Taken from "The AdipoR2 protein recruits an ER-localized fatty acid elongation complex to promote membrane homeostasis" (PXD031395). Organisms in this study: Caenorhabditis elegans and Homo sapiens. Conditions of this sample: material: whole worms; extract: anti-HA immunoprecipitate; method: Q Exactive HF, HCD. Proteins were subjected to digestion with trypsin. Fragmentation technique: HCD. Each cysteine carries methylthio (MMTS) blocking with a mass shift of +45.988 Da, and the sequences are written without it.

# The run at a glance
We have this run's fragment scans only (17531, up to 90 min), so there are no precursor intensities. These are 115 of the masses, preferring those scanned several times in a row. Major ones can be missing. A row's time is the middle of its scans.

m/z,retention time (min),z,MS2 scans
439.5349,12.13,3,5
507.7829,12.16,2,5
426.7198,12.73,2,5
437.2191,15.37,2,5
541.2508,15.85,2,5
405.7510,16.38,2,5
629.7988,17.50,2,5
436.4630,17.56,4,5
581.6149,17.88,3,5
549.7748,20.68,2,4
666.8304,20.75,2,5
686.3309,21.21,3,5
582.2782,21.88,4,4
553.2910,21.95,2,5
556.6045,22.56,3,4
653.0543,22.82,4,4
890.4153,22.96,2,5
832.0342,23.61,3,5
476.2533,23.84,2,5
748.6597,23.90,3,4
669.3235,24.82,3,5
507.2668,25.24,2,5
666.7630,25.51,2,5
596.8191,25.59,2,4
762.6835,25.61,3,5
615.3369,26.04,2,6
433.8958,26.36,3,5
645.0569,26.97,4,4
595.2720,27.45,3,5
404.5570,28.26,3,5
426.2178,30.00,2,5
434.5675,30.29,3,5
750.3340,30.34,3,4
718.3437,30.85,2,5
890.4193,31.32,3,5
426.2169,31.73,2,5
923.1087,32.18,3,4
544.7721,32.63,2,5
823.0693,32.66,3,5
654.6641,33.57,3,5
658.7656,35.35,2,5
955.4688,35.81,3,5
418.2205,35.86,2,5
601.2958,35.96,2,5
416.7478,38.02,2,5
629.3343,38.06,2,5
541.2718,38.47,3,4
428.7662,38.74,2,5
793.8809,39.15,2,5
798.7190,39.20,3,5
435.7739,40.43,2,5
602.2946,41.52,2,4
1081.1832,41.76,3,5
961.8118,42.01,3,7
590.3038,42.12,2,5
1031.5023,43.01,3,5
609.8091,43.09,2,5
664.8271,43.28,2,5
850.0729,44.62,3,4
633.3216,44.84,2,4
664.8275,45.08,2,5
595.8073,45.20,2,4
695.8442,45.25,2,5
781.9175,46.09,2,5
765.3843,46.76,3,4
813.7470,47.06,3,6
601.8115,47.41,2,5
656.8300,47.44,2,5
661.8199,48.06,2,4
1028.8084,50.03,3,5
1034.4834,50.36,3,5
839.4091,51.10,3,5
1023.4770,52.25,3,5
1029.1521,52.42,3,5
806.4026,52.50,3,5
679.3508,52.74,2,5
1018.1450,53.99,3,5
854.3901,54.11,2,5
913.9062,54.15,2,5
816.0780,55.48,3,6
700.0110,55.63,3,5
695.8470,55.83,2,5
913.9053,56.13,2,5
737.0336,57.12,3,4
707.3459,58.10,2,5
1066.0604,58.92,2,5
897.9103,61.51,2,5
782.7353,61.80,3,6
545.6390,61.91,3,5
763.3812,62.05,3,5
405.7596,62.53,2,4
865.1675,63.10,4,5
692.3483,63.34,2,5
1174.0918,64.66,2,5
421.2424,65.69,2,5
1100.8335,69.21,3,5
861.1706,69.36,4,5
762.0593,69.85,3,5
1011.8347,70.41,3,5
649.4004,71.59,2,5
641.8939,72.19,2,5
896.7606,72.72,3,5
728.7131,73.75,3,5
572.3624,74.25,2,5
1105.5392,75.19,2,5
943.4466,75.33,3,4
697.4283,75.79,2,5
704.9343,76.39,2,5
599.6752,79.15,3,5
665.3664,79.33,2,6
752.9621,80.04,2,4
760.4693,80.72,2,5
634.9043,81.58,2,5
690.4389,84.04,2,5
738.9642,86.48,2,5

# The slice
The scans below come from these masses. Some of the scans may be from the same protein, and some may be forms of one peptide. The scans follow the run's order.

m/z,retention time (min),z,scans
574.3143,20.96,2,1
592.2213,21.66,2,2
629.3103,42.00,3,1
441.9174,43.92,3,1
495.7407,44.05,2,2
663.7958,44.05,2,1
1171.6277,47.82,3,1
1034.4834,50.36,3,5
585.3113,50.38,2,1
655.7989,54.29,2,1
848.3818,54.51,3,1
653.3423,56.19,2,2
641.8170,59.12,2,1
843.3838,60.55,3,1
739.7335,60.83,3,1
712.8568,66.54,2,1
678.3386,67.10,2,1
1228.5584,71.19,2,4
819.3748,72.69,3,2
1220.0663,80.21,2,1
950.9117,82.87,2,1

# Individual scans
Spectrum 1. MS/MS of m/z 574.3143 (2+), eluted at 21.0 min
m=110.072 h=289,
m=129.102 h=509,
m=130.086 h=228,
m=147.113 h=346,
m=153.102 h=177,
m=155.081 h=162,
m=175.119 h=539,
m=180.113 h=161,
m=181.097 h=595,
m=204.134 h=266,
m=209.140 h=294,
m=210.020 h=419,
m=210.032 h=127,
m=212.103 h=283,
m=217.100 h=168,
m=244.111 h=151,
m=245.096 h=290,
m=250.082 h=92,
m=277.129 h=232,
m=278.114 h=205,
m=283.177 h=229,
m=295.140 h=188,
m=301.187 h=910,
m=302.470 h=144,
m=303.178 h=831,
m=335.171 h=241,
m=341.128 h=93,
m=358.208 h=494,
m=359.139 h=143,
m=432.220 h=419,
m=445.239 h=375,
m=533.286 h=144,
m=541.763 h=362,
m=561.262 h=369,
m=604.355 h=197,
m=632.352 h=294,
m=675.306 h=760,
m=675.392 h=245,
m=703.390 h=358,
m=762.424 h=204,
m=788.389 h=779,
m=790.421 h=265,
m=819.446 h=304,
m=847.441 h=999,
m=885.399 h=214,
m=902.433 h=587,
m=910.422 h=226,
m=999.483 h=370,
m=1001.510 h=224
Annotation: b8 = 847.441; y3 = 301.187; y1-H2O = 129.102; y4 = 358.208; y5 = 445.239; b6 = 703.390; y1 = 147.113; a8 = 819.446; b5 = 632.352; int(GPG) = 212.103; y2 = 204.134; b7 = 790.421; a6 = 675.392; y3-H2O = 283.177; y1-NH3 = 130.086; b10 = 1001.510; a7 = 762.424; a5 = 604.355; b4 = 533.286
Proposed peptide: RYVNVASGPGK
ID confidence: 0.99
From: Ubiquitin-like domain-containing protein (fau-1, Q18231, Caenorhabditis elegans)

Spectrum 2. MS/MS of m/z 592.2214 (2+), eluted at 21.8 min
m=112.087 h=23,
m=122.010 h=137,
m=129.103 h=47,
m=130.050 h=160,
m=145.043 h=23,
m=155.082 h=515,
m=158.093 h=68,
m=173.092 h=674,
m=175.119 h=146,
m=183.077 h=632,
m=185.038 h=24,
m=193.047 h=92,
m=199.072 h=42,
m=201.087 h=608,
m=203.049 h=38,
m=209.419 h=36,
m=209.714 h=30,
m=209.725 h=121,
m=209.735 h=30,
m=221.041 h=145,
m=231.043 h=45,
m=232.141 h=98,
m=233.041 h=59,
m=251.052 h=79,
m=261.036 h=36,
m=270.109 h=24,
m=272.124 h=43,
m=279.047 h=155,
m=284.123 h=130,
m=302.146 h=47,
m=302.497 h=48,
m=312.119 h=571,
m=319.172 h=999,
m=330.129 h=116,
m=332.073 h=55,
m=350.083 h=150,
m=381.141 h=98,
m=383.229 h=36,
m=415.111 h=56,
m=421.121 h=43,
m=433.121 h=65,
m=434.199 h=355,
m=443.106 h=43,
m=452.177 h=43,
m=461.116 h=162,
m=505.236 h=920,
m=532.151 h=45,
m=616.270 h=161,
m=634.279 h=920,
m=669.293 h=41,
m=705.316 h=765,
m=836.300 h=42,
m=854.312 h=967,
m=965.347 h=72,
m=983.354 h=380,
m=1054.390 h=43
Annotation: y3 = 319.172; y8 = 854.312; y5 = 505.236; y6 = 634.279; y7 = 705.316; a2 = 173.092; b2-H2O = 183.077; b2 = 201.087; b3-H2O = 312.119; y9 = 983.354; y4 = 434.199; b4-H2O = 461.116; y6-H2O = 616.270; int(EC) = 279.047; int(AEC) = 350.083; y1 = 175.119; int(CA) = 221.041; b3 = 330.129; y2 = 232.141; int(CA-CO) = 193.047; int(EC-CO) = 251.052; y9-H2O = 965.347; y1-NH3 = 158.093; int(AEC-H2O) = 332.073; y3-NH3 = 302.146; b5-H2O = 532.151; y10 = 1054.390; int(AEA) = 272.124; int(AECA) = 421.121; y8-H2O = 836.300; int(EC-H2O) = 261.036; immonium R-NH3 = 112.087
Proposed peptide: EAECAEADSGR
ID confidence: 0.99

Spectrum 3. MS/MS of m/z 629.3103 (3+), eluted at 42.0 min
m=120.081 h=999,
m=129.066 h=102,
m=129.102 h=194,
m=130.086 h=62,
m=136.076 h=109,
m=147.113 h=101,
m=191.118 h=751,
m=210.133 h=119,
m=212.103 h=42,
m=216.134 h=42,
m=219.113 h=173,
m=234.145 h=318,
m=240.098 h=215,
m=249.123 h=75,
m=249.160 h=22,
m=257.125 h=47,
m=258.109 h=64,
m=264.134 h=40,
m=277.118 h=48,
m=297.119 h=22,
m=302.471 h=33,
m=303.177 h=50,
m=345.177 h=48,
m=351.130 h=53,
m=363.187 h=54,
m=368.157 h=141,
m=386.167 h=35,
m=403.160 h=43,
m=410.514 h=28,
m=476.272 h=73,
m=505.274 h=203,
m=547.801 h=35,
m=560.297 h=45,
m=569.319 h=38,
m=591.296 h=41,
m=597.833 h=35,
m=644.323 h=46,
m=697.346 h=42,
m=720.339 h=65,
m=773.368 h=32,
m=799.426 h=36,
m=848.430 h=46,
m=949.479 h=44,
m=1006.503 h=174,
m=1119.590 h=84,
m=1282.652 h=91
Annotation: immonium F = 120.081; a2 = 191.118; y2 = 234.145; int(EQ-H2O) = 240.098; y1-H2O = 129.102; y9 = 1006.503; b2 = 219.113; int(EQQ-H2O) = 368.157; immonium Y = 136.076; y1 = 147.113; y11 = 1282.652; y10 = 1119.590; int(FE-CO) = 249.123; y4 = 476.272; y6 = 720.339; int(EQ) = 258.109; y1-NH3 = 130.086; y3 = 363.187; y3-H2O = 345.177; int(FE) = 277.118; int(QQ) = 257.125; y7 = 848.430; y10(2+) = 560.297; y8 = 949.479; y12-NH3(2+) = 697.346; y2-H2O = 216.134; y5 = 591.296; int(EQQ) = 386.167
Proposed peptide: AFEQQYLGTKEDIESK
ID confidence: 0.99
From: Probable V-type proton ATPase subunit G (vha-10, P91303, Caenorhabditis elegans)

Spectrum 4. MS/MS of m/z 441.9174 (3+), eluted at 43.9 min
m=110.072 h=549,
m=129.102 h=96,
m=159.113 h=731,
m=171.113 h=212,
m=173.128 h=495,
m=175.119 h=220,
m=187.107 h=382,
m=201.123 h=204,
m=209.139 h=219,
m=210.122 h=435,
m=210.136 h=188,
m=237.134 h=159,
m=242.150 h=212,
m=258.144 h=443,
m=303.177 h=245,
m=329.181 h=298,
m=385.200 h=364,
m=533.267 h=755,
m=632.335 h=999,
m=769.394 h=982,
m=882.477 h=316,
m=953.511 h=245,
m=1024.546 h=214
Annotation: y6 = 632.335; y7 = 769.394; y5 = 533.267; int(SV-CO) = 159.113; immonium H = 110.072; a2 = 173.128; int(SVA) = 258.144; int(SV) = 187.107; y7(2+) = 385.200; y8 = 882.477; int(SVAA) = 329.181; y9 = 953.511; y3 = 303.177; y1 = 175.119; int(HV-CO) = 209.139; y10 = 1024.546; int(VAA) = 242.150; int(VA) = 171.113; b2 = 201.123; int(HV) = 237.134
Proposed peptide: ISVAALHVTEGAR
ID confidence: 0.99
From: Large ribosomal subunit protein eL18 (rpl-18, O45946, Caenorhabditis elegans)

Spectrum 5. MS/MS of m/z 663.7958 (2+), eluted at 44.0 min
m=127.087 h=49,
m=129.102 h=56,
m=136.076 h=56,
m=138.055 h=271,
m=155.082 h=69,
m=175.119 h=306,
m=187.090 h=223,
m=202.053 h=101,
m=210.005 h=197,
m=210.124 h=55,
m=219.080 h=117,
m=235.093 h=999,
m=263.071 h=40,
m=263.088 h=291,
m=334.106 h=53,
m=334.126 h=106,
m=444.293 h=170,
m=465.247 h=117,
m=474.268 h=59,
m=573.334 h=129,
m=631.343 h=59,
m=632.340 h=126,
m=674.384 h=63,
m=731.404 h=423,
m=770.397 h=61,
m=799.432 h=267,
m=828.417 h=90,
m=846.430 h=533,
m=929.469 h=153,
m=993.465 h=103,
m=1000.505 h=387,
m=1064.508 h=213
Annotation: a2 = 235.093; y8 = 846.430; y7 = 731.404; y10-CH4SO = 1000.505; y1 = 175.119; b2 = 263.088; y10 = 1064.508; y4 = 444.293; y9-CH4SO = 929.469; y5 = 573.334; int(AM[Oxidation]) = 219.080; b3 = 334.126; y9 = 993.465; y8-H2O = 828.417; y6 = 674.384; int(AM[Oxidation]D) = 334.106; int(M[Oxidation]D) = 263.071
Proposed peptide: CIAM[Oxidation]DGTEGLVR
ID confidence: 0.99
From: ATP synthase subunit beta, mitochondrial (atp-2, P46561, Caenorhabditis elegans)

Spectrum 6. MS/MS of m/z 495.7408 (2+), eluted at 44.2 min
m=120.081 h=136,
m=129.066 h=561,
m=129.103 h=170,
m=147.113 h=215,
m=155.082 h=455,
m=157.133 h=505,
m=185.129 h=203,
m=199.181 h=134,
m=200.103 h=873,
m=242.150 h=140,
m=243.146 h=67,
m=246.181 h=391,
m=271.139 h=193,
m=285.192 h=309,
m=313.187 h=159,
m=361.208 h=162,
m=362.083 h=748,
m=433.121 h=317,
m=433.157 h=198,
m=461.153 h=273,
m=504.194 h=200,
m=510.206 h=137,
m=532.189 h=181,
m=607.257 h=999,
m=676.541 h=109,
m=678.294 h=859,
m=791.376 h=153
Annotation: y5 = 607.257; b3 = 200.103; y6 = 678.294; int(PCD) = 362.083; b2 = 129.066; int(AI-CO) = 157.133; y2 = 246.181; int(APCD) = 433.121; a4 = 285.192; int(PCDV) = 461.153; y1 = 147.113; int(AI) = 185.129; y1-H2O = 129.103; y3 = 361.208; b4 = 313.187; y7 = 791.376; int(GAI) = 242.150; y4 = 510.206
Proposed peptide: AGAIAPCDVK
ID confidence: 0.99
From: Large ribosomal subunit protein uL10 (rplp-0, Q93572, Caenorhabditis elegans)

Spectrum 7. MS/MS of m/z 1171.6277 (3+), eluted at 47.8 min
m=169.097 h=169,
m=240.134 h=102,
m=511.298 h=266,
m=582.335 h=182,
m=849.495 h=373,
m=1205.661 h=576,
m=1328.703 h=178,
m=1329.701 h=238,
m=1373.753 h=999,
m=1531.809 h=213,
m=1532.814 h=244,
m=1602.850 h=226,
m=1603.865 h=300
Annotation: y15 = 1373.753; y13 = 1205.661; y9 = 849.495; y18 M+1 = 1603.865; y5 = 511.298; y17 M+1 = 1532.814; b15 M+1 = 1329.701; y18 = 1602.850; y17 = 1531.809; y6 = 582.335; b15 = 1328.703; int(PA) = 169.097; int(APA) = 240.134
Proposed peptide: GPAPAAATPARPAAQPGNVNVAGTPAPTGTPAVAPAAPR via the M+2 peak
ID confidence: 0.60
Lower-ranked matches: none of these (0.40)
From: 26S proteasome non-ATPase regulatory subunit 2 (rpn-1, Q9GZH5, Caenorhabditis elegans), if the peptide is right

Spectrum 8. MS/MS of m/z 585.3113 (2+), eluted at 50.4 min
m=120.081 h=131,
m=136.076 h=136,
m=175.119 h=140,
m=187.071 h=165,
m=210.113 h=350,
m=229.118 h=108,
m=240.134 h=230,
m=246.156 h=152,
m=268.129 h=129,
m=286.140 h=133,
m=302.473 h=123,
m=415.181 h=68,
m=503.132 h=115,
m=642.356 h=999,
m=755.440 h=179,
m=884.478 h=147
Annotation: y6 = 642.356; y7 = 755.440; b2 = 187.071; y2 = 246.156; y8 = 884.478; y1 = 175.119; b3 = 286.140; b3-H2O = 268.129; int(VE) = 229.118; b4 = 415.181
Proposed peptide: EGVEIPLGEAR
ID confidence: 0.99
From: Abnormal cell migration protein 18-like fibronectin type I domain-containing protein (CELE_ZC412.3, A0A1C3NSL5, Caenorhabditis elegans)

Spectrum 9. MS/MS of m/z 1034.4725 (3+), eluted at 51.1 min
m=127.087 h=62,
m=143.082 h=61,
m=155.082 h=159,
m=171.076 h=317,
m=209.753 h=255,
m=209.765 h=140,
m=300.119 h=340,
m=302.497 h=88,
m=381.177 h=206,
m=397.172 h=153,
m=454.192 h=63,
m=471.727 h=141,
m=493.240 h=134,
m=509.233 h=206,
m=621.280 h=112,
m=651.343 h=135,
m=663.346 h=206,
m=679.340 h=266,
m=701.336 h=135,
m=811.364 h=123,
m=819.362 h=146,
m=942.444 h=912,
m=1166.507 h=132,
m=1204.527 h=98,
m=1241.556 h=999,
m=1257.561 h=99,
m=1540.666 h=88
Annotation: nothing assigned
Proposed peptide: not identified

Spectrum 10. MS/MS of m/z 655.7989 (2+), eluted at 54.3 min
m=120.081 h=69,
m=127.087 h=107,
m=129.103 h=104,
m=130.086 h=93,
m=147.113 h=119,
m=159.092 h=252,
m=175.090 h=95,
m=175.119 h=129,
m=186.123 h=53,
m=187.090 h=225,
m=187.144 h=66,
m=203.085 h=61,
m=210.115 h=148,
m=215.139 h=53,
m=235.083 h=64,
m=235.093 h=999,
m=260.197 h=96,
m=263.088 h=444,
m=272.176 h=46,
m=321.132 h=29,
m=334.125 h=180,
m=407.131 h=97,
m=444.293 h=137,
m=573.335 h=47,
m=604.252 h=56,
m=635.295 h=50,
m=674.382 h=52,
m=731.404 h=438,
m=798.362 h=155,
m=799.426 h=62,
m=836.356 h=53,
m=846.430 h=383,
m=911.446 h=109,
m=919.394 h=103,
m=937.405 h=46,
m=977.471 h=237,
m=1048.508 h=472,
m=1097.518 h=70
Against scan 5, this peptide measures about 15.99 Da lighter. The peaks in common include that scan's b2, b3, y1, y4, y5, y6, y7 and y8. Shifted by that mass: that scan's y9 to 977.471, y10 to 1048.508.
Annotation: a2 = 235.093; y10 = 1048.508; b2 = 263.088; y7 = 731.404; y8 = 846.430; y9 = 977.471; b3 = 334.125; y4 = 444.293; y1 = 175.119; int(AM-CO) = 175.090; int(AM) = 203.085; y6 = 674.382; y5 = 573.335
Proposed peptide: CIAMDGTEGLVR
ID confidence: 0.99
From: ATP synthase subunit beta, mitochondrial (atp-2, P46561, Caenorhabditis elegans)

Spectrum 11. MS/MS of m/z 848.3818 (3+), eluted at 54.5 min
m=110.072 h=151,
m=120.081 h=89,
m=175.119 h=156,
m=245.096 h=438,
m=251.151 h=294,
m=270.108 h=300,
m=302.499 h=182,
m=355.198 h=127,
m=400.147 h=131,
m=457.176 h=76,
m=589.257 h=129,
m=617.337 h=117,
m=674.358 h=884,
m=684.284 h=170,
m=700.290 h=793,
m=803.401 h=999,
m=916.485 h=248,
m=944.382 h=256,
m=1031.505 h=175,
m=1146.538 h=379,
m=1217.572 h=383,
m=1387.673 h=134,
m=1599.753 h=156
Annotation: y8 = 803.401; y7 = 674.358; b6 = 700.290; int(PM[Oxidation]) = 245.096; y12 = 1217.572; y11 = 1146.538; int(PDG) = 270.108; b2 = 251.151; b8 = 944.382; y9 = 916.485; y10 = 1031.505; y16 = 1599.753; y1 = 175.119; immonium H = 110.072; y14 = 1387.673; b3 = 400.147; y6 = 617.337; int(PM[Oxidation]PD) = 457.176
Proposed peptide: LHCTAQPM[Oxidation]PDGLADDIEGGTVNAR
ID confidence: 0.98
From: Elongation factor 2 (eef-2, P29691, Caenorhabditis elegans)

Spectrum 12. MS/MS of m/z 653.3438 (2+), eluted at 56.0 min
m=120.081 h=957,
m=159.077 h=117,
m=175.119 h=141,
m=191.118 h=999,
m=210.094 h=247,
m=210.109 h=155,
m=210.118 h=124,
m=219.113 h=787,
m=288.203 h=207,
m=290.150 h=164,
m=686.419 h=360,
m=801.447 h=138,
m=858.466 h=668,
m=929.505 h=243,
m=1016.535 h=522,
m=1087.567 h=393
Annotation: a2 = 191.118; immonium F = 120.081; b2 = 219.113; y8 = 858.466; y10 = 1016.535; y11 = 1087.567; y6 = 686.419; y9 = 929.505; y2 = 288.203; b3 = 290.150; y1 = 175.119; y7 = 801.447; int(AS) = 159.077
Proposed peptide: AFASAGDGLVELR
ID confidence: 0.99
From: Mitochondrial prohibitin complex protein 1 (phb-1, Q9BKU4, Caenorhabditis elegans)

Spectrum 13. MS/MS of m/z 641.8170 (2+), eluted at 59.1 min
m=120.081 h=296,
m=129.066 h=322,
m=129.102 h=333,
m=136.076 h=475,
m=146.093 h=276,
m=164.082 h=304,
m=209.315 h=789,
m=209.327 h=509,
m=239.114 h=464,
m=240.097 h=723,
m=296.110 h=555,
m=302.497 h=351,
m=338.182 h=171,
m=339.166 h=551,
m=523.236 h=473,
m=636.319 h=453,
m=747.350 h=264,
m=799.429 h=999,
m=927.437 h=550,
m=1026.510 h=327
Annotation: b2-NH3 = 240.097; y2 = 296.110; b3-NH3 = 339.166; y8 = 927.437; immonium Y = 136.076; y5 = 523.236; b2-H2O = 239.114; y6 = 636.319; y1-H2O = 129.102; y9 = 1026.510; y7-NH3 = 747.350; b3-H2O = 338.182
Proposed peptide: QQVYQLGGICK
ID confidence: 0.99
From: Plakophilin-1 (PKP1, Q13835, Homo sapiens)

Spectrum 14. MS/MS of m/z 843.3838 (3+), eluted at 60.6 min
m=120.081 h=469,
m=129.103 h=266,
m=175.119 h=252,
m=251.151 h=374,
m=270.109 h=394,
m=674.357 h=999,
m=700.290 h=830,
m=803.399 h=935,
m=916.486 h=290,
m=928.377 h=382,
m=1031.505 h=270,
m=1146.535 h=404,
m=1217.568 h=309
Annotation: y7 = 674.357; y8 = 803.399; b6 = 700.290; y11 = 1146.535; int(PDG) = 270.109; b8 = 928.377; b2 = 251.151; y12 = 1217.568; y9 = 916.486; y10 = 1031.505; y1 = 175.119
Proposed peptide: LHCTAQPMPDGLADDIEGGTVNAR via the M+1 peak
ID confidence: 0.90
From: Elongation factor 2 (eef-2, P29691, Caenorhabditis elegans)

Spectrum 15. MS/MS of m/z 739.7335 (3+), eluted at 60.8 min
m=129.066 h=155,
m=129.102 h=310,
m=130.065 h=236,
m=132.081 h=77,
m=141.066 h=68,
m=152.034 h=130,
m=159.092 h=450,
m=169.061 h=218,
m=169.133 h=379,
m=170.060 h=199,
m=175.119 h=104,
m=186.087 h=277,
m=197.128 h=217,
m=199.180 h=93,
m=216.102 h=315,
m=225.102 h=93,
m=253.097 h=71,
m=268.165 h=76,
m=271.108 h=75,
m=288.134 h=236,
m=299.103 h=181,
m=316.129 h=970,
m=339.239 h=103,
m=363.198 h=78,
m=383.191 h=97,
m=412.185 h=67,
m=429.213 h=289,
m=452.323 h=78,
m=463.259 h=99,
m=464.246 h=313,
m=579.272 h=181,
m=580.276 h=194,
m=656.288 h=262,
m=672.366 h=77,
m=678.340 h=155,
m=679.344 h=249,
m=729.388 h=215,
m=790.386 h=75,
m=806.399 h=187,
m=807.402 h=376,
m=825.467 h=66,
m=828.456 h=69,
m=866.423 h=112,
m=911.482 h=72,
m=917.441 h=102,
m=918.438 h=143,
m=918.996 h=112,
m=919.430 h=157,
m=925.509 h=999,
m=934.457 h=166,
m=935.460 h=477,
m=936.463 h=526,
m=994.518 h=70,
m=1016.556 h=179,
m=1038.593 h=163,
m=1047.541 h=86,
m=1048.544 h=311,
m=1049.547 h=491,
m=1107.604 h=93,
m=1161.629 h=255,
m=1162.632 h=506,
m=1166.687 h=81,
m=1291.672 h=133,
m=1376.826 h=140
Annotation: y9 = 925.509; b2 = 186.087; b2-NH3 = 169.061; y7 = 729.388; y20(2+) = 1016.556; y10 = 1038.593; y13 = 1376.826; y1 = 175.119; y9(2+) = 463.259; y11 = 1166.687; y6 = 672.366; y8 = 828.456; y16(2+) = 825.467
Proposed peptide: GQPVADTGDPIKIPVGPETLGR
ID confidence: 0.90
From: ATP synthase subunit beta, mitochondrial (atp-2, P46561, Caenorhabditis elegans)
Probably co-isolated: WELLQQVDTSTR (2+), giving b2 = 316.129; y3 = 363.198; b3 = 429.213; y4 = 464.246; y5 = 579.272; y6 = 678.340; y7 = 806.399; y8 = 934.457; y9 = 1047.541

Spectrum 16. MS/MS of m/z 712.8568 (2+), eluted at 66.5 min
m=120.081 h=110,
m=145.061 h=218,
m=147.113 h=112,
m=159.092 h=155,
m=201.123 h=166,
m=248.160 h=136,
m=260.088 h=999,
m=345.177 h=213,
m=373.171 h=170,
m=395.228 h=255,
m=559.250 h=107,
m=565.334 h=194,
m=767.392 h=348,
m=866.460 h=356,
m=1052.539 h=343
Annotation: b3 = 260.088; y8 = 866.460; y7 = 767.392; y9 = 1052.539; y3 = 395.228; b2 = 145.061; a4 = 345.177; y5 = 565.334; b4 = 373.171; immonium W = 159.092; y2 = 248.160; y1 = 147.113; immonium F = 120.081; b5 = 559.250
Proposed peptide: SGDIWVSDGIFTK
ID confidence: 0.99
From: Abnormal cell migration protein 18-like fibronectin type I domain-containing protein (CELE_T10G3.3, P92020, Caenorhabditis elegans)

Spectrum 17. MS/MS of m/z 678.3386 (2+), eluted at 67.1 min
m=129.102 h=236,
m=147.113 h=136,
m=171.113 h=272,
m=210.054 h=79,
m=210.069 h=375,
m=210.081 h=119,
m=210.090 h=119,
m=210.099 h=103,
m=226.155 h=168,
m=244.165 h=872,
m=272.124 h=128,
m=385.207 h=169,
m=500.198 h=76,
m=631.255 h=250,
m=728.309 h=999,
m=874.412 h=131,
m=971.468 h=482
Annotation: b7 = 728.309; y2 = 244.165; y9 = 971.468; b2 = 171.113; int(PCGVLD) = 631.255; y1-H2O = 129.102; b4 = 385.207; y2-H2O = 226.155; y1 = 147.113; y8 = 874.412; int(GVD) = 272.124; int(PPCGV) = 500.198
Proposed peptide: LGVDPPCGVLDPK
ID confidence: 0.99
From: Major sperm protein 32 (msp-32, P53018, Caenorhabditis elegans) (or a close relative)

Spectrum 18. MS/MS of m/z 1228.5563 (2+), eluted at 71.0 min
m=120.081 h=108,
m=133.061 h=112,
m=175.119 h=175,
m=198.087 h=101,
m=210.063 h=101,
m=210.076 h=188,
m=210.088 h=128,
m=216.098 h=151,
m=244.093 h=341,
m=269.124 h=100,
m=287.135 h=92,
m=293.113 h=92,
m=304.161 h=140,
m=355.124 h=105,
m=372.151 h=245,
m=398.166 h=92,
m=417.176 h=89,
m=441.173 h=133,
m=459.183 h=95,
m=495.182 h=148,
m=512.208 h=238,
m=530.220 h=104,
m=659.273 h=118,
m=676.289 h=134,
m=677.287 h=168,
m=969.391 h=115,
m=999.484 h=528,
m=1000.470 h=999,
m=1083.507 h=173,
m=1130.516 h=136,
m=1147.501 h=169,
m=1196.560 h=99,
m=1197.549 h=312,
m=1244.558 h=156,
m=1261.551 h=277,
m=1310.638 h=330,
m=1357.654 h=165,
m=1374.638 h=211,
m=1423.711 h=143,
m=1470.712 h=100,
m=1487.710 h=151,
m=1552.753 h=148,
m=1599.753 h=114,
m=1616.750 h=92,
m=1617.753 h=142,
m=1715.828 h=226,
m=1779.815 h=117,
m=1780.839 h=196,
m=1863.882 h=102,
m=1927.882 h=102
Annotation: y8 = 1000.470; b2 = 244.093; y11-CH4SO = 1310.638; y10-CH4SO = 1197.549; y10 = 1261.551; b3 = 372.151; b5-H2O = 512.208; y14-CH4SO = 1715.828; y11 = 1374.638; b15 = 1780.839; y1 = 175.119; y9-CH4SO = 1083.507; y9 = 1147.501; b6 = 677.287; a2 = 216.098; y12 = 1487.710; y13-CH4SO = 1552.753; y12-CH4SO = 1423.711; y13 M+1 = 1617.753; y2 = 304.161; y5 = 676.289; b4-H2O = 441.173; b6-H2O = 659.273; y14 = 1779.815; b8 = 969.391; y13-NH3 = 1599.753; immonium F = 120.081; b3-NH3 = 355.124; b5 = 530.220; prec-CH4SO(2+) = 1196.560; b4 = 459.183; y13 = 1616.750; y2-NH3 = 287.135; int(YE) = 293.113
Proposed peptide: DQQSAFYEILNM[Oxidation]PNLNEEQ[Deamidated]R
ID confidence: 0.95
From: Immunoglobulin G-binding protein A (spa, P38507, Staphylococcus aureus), a common contaminant

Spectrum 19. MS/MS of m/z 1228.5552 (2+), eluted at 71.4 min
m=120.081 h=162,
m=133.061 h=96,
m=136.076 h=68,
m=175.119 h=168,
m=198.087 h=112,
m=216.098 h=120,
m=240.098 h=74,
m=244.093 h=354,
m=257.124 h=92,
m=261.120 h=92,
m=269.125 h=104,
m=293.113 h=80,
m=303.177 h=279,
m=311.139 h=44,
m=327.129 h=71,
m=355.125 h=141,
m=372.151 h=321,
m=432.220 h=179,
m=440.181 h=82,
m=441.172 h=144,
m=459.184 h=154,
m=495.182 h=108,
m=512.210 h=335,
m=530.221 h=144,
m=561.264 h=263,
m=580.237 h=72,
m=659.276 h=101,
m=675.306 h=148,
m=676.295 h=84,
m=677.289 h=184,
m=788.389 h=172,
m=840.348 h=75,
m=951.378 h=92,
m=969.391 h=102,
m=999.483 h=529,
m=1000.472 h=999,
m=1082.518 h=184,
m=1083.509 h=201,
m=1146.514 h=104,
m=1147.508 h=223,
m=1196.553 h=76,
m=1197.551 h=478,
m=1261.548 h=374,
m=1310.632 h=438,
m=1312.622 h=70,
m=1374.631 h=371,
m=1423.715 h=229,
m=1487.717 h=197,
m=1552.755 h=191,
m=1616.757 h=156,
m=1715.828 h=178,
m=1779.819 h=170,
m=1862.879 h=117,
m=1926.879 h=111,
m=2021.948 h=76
Same precursor as scan 18 and at about the same time. A modification may sit on another residue here, which would move the fragments between the two sites. Shared peaks include scan 18's y1, y8, y9, y10, y11, y12, y13 and y14.
Annotation: y8 = 1000.472; y10-CH4SO = 1197.551; y11-CH4SO = 1310.632; y10 = 1261.548; y11 = 1374.631; b2 = 244.093; b5-H2O = 512.210; b3 = 372.151; y2 = 303.177; y4 = 561.264; y12-CH4SO = 1423.715; y9 = 1147.508; y9-CH4SO = 1083.509; y12 = 1487.717; y13-CH4SO = 1552.755; b6 = 677.289; y3 = 432.220; y14-CH4SO = 1715.828; y6 = 788.389; y14 = 1779.819; y1 = 175.119; immonium F = 120.081; y13 = 1616.757; b4 = 459.184; y5 = 675.306; b4-H2O = 441.172; b5 = 530.221; b3-NH3 = 355.125; a2 = 216.098; y15-CH4SO = 1862.879; y15 = 1926.879; b8 = 969.391; b6-H2O = 659.276; int(QQ) = 257.124; b8-H2O = 951.378; int(FYE) = 440.181; int(YE) = 293.113; prec-CH4SO(2+) = 1196.553; b7 = 840.348; immonium Y = 136.076; int(FY) = 311.139
Proposed peptide: DQQSAFYEILNM[Oxidation]PN[Deamidated]LNEEQR
ID confidence: 0.75
Lower-ranked matches: DQQSAFYEILN[Deamidated]M[Oxidation]PNLNEEQR (0.20)
From: Immunoglobulin G-binding protein A (spa, P38507, Staphylococcus aureus), a common contaminant

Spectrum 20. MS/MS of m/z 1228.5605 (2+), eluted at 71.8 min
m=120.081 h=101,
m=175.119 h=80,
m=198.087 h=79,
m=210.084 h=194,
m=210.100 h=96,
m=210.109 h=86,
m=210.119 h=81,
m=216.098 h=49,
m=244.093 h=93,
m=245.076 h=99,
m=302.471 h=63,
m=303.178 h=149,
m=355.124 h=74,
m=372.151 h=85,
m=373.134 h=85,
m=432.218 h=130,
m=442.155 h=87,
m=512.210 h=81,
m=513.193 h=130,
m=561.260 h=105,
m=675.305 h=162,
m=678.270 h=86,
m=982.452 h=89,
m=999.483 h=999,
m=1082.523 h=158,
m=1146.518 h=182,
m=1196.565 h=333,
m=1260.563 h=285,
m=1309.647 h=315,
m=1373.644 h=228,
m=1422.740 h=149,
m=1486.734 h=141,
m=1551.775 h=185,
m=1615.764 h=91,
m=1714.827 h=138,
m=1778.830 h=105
Annotation: y8 = 999.483; y10-CH4SO = 1196.565; y11-CH4SO = 1309.647; y10 = 1260.563; y11 = 1373.644; y13-CH4SO = 1551.775; y9 = 1146.518; y5 = 675.305; y9-CH4SO = 1082.523; y12-CH4SO = 1422.740; y2 = 303.178; y12 = 1486.734; y14-CH4SO = 1714.827; b5-H2O = 513.193; y3 = 432.218; y14 = 1778.830; y4 = 561.260; immonium F = 120.081; b2 = 245.076; int(NE) = 244.093; y13 = 1615.764; y8-NH3 = 982.452; b4-H2O = 442.155; b6 = 678.270; b3 = 373.134; y1 = 175.119; int(QS-H2O) = 198.087; b3-H2O = 355.124; int(QS) = 216.098
Proposed peptide: DQ[Deamidated]QSAFYEILNM[Oxidation]PNLNEEQR
ID confidence: 0.45
Lower-ranked matches: DQQ[Deamidated]SAFYEILNM[Oxidation]PNLNEEQR (0.40); DQQSAFYEILNM[Oxidation]PNLNEEQR via the M+1 peak (0.15)
From: Immunoglobulin G-binding protein A (spa, P38507, Staphylococcus aureus), a common contaminant

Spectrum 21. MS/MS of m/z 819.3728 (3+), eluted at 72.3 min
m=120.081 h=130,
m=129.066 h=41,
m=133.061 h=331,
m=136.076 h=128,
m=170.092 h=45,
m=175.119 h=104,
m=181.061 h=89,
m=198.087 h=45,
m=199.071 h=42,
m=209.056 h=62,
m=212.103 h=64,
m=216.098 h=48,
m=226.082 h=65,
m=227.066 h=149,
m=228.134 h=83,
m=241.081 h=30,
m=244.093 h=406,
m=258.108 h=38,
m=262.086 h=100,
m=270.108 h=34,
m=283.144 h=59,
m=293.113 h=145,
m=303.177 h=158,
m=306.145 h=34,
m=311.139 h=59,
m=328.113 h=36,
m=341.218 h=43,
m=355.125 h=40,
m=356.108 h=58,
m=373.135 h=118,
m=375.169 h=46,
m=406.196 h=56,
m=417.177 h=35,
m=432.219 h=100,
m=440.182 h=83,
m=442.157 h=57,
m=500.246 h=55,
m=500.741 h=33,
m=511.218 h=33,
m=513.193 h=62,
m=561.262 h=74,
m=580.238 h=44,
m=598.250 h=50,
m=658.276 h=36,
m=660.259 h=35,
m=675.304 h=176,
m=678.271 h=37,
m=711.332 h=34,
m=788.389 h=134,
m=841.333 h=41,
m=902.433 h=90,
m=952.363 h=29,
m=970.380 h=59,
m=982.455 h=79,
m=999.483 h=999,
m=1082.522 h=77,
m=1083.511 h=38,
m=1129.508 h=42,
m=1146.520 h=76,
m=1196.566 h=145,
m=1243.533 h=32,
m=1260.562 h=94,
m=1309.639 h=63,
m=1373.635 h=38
Annotation: y8 = 999.483; b2 = 244.093; y5 = 675.304; y2 = 303.177; b2-NH3 = 227.066; y10-CH4SO = 1196.566; int(YE) = 293.113; y6 = 788.389; immonium F = 120.081; immonium Y = 136.076; b3 = 373.135; y1 = 175.119; y3 = 432.219; int(NM[Oxidation]) = 262.086; y10 = 1260.562; y7 = 902.433; int(FYE) = 440.182; int(LN) = 228.134; y8-NH3 = 982.455; y9-CH4SO = 1082.522; y9 = 1146.520; y4 = 561.262; b2-H2O = 226.082; int(PN) = 212.103; y11-CH4SO = 1309.639; b5-H2O = 513.193; int(FY-CO) = 283.144; int(FY) = 311.139; b8 = 970.380; b3-NH3 = 356.108; b4-H2O = 442.157; int(YEI) = 406.196; y8(2+) = 500.246; a2 = 216.098; int(LNM[Oxidation]) = 375.169; int(ILN) = 341.218; b7 = 841.333; b3-H2O = 355.125; int(QQ[Deamidated]) = 258.108; y11 = 1373.635; b6 = 678.271; y5-NH3 = 658.276; b6-H2O = 660.259; int(SAF) = 306.145; int(AFYE) = 511.218; y10-NH3 = 1243.533; b8-H2O = 952.363
Proposed peptide: DQQ[Deamidated]SAFYEILNM[Oxidation]PNLNEEQR
ID confidence: 0.99
From: Immunoglobulin G-binding protein A (spa, P38507, Staphylococcus aureus), a common contaminant

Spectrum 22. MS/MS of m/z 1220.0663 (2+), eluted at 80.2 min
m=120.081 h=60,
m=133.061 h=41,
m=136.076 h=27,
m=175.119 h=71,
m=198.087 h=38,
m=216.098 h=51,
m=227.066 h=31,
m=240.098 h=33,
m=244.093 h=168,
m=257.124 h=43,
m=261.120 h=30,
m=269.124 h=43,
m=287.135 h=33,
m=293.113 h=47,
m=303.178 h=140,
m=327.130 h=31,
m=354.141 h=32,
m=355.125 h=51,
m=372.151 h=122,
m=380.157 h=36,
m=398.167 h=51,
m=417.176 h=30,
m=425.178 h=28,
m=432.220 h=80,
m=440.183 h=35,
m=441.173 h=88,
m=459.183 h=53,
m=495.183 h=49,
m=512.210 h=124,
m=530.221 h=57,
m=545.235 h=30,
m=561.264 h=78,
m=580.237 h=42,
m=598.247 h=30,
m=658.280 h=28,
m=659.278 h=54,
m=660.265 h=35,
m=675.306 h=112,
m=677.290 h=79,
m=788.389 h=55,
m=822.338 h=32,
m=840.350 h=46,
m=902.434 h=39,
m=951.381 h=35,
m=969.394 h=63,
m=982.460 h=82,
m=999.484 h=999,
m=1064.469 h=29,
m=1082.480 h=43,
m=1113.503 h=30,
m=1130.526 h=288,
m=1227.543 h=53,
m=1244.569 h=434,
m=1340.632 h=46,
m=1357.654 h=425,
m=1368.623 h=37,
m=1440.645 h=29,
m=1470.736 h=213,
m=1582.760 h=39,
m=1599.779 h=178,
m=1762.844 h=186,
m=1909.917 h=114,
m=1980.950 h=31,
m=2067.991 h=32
Compared with scan 21, the neutral mass is about 16.98 Da lighter. Recurring here: scan 21's y1, y2, y3, y4, y5, y6, y7 and y8.
Annotation: y8 = 999.484; y10 = 1244.569; y11 = 1357.654; y9 = 1130.526; y12 = 1470.736; y14 = 1762.844; y13 = 1599.779; b2 = 244.093; y2 = 303.178; b5-H2O = 512.210; b3 = 372.151; y15 = 1909.917; y5 = 675.306; b4-H2O = 441.173; y8-NH3 = 982.460; y3 = 432.220; b6 = 677.290; y4 = 561.264; y1 = 175.119; b8 = 969.394; immonium F = 120.081; b5 = 530.221; y6 = 788.389; b6-H2O = 659.278; y10-NH3 = 1227.543; b4 = 459.183; a2 = 216.098; b3-NH3 = 355.125; int(YE) = 293.113; y11-NH3 = 1340.632; b7 = 840.350; int(QSA-H2O) = 269.124; int(QQ) = 257.124; b9 = 1082.480; y7 = 902.434; y13-NH3 = 1582.760; int(FYE) = 440.183; b6-NH3 = 660.265; b8-H2O = 951.381; int(QSA) = 287.135; b7-H2O = 822.338; y17 = 2067.991; b3-H2O = 354.141; y16 = 1980.950; b2-NH3 = 227.066; y9-NH3 = 1113.503; b12 = 1440.645; b9-H2O = 1064.469; y5-NH3 = 658.280; immonium Y = 136.076
Proposed peptide: DQQSAFYEILNMPNLNEEQR
ID confidence: 0.99
From: Immunoglobulin G-binding protein A (spa, P38507, Staphylococcus aureus), a common contaminant

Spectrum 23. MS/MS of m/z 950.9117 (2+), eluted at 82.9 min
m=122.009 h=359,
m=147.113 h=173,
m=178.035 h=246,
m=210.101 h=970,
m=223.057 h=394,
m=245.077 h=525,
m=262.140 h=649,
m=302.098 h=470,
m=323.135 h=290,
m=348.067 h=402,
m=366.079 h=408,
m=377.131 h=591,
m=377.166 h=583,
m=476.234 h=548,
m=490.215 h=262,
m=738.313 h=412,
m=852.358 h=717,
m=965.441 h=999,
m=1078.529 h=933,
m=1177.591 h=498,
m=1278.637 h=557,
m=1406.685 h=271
Annotation: y8 = 965.441; y9 = 1078.529; y7 = 852.358; y2 = 262.140; int(LNC) = 377.131; y3 = 377.166; y11 = 1278.637; y4 = 476.234; int(DE) = 245.077; y10 = 1177.591; int(DEG) = 302.098; y6 = 738.313; b3 = 366.079; b3-H2O = 348.067; a2 = 223.057; a1 = 122.009; y13 = 1406.685; int(ILNC) = 490.215; y1 = 147.113
Proposed peptide: CTDEGATVILNCIVDDK
ID confidence: 0.99
From: Abnormal cell migration protein 18-like fibronectin type I domain-containing protein (CELE_T10G3.3, P92020, Caenorhabditis elegans)

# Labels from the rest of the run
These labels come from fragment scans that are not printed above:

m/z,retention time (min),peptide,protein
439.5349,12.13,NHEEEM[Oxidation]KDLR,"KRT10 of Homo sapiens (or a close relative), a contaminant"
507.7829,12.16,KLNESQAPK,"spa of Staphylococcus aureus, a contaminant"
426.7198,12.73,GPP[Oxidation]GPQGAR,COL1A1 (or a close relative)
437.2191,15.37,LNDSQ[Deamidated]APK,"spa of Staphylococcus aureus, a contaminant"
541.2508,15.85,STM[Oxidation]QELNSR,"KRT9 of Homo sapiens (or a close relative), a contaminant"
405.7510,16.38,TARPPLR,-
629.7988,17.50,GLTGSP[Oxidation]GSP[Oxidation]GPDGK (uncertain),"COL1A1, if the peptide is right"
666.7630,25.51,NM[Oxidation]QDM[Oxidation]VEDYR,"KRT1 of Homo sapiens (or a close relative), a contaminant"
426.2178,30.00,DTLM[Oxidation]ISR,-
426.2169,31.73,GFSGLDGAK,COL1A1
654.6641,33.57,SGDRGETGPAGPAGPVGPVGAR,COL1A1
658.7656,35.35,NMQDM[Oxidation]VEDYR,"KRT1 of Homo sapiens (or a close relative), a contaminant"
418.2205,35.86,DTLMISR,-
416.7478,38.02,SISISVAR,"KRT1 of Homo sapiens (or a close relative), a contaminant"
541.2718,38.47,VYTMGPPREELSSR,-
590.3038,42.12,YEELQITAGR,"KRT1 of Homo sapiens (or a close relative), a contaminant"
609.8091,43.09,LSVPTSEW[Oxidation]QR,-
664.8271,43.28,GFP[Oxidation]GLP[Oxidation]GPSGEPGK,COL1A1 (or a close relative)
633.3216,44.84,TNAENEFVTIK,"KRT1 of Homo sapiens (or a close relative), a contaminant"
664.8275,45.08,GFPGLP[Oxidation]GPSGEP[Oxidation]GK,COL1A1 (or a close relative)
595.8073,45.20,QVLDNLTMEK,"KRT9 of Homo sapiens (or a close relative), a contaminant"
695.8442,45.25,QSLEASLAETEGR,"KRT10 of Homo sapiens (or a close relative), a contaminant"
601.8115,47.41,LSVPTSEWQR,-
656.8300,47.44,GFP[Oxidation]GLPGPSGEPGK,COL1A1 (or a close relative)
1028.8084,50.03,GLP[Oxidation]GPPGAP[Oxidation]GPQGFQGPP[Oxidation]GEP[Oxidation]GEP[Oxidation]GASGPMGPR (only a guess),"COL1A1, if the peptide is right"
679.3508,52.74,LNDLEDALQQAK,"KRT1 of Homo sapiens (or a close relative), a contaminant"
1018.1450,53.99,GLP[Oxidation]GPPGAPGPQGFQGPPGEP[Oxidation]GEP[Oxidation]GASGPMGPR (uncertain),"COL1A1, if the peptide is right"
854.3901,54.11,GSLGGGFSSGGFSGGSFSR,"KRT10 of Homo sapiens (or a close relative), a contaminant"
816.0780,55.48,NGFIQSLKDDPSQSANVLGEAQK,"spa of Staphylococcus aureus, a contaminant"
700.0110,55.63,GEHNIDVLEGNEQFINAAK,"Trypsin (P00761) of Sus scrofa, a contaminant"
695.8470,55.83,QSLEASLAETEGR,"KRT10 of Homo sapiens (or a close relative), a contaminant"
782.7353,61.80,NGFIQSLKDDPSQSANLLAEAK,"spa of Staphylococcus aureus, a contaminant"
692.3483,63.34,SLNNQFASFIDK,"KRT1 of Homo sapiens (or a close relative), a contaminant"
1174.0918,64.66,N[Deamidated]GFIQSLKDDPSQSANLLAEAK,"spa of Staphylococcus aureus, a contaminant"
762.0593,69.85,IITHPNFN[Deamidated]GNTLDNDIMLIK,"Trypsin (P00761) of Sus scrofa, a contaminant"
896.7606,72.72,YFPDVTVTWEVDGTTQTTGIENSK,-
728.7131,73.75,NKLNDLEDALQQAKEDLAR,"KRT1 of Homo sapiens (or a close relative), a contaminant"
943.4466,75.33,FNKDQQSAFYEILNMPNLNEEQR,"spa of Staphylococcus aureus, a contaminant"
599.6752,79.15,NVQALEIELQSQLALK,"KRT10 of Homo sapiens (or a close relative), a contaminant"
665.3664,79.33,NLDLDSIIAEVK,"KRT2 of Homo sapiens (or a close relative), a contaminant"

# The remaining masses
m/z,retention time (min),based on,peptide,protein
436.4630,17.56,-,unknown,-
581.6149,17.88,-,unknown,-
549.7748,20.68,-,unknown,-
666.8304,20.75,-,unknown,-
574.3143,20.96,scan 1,RYVNVASGPGK,fau-1
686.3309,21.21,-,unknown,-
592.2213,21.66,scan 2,EAECAEADSGR,-
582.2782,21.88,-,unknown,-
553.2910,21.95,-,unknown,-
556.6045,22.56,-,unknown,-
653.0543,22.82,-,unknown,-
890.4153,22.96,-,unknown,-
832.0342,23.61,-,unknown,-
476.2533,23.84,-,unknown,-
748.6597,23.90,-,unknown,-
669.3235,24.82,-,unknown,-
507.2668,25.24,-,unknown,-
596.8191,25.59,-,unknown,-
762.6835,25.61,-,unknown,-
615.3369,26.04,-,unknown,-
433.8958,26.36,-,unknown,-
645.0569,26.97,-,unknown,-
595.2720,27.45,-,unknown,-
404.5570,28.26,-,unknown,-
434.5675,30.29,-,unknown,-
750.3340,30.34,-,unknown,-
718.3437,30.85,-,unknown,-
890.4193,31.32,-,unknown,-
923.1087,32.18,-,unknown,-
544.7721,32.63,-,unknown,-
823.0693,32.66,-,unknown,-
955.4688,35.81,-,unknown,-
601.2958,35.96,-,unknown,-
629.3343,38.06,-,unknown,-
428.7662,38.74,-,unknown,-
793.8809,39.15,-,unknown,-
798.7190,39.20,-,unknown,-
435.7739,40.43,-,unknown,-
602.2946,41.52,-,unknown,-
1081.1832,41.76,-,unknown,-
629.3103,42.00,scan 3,AFEQQYLGTKEDIESK,vha-10
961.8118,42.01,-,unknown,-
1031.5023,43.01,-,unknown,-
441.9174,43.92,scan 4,ISVAALHVTEGAR,rpl-18
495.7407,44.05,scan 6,AGAIAPCDVK,rplp-0
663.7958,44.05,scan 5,CIAM[Oxidation]DGTEGLVR,atp-2
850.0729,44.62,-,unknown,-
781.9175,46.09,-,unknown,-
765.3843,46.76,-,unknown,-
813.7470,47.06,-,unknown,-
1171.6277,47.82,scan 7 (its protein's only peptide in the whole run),GPAPAAATPARPAAQPGNVNVAGTPAPTGTPAVAPAAPR via the M+2 peak (uncertain),"rpn-1, if the peptide is right (rests on one peptide)"
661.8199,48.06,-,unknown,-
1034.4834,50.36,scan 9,unknown,-
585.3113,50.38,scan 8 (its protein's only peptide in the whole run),EGVEIPLGEAR,Abnormal cell migration protein 18-like fibronectin type I domain-containing protein (A0A1C3NSL5) (rests on one peptide)
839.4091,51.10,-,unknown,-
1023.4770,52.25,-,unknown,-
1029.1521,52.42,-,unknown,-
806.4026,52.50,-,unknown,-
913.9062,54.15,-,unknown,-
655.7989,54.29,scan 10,CIAMDGTEGLVR,atp-2
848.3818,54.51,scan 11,LHCTAQPM[Oxidation]PDGLADDIEGGTVNAR,eef-2
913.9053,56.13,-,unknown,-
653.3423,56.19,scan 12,AFASAGDGLVELR,phb-1
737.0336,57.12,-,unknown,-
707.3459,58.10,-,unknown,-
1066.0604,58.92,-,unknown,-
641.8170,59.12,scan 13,QQVYQLGGICK,PKP1
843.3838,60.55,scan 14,LHCTAQPMPDGLADDIEGGTVNAR via the M+1 peak,eef-2
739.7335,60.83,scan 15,GQPVADTGDPIKIPVGPETLGR,atp-2
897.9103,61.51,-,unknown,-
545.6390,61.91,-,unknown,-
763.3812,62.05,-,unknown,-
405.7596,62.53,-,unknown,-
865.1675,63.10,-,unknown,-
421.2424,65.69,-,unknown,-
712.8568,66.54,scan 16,SGDIWVSDGIFTK,Abnormal cell migration protein 18-like fibronectin type I domain-containing protein (P92020)
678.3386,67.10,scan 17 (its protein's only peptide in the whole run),LGVDPPCGVLDPK,msp-32 (or a close relative) (rests on one peptide)
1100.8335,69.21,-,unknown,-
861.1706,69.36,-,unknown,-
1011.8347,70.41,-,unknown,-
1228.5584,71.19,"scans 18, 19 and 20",DQQSAFYEILNM[Oxidation]PNLNEEQ[Deamidated]R,"spa of Staphylococcus aureus, a contaminant"
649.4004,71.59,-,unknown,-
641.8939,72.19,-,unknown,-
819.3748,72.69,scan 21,DQQ[Deamidated]SAFYEILNM[Oxidation]PNLNEEQR,"spa of Staphylococcus aureus, a contaminant"
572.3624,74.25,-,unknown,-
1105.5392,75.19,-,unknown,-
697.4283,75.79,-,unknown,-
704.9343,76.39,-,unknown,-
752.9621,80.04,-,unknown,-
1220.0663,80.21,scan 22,DQQSAFYEILNMPNLNEEQR,"spa of Staphylococcus aureus, a contaminant"
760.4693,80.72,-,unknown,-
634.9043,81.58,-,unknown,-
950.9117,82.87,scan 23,CTDEGATVILNCIVDDK,Abnormal cell migration protein 18-like fibronectin type I domain-containing protein (P92020)
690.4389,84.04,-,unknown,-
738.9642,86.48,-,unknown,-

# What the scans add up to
- Scans 5, 10 and 15: 2 peptides of ATP synthase subunit beta, mitochondrial (atp-2, P46561, Caenorhabditis elegans). These scans cover residues 119-152 of its 538 residues.
- Scans 16 and 23: 2 peptides of Abnormal cell migration protein 18-like fibronectin type I domain-containing protein (CELE_T10G3.3, P92020, Caenorhabditis elegans). These scans cover residues 233-245 and 247-263 of its 297 residues.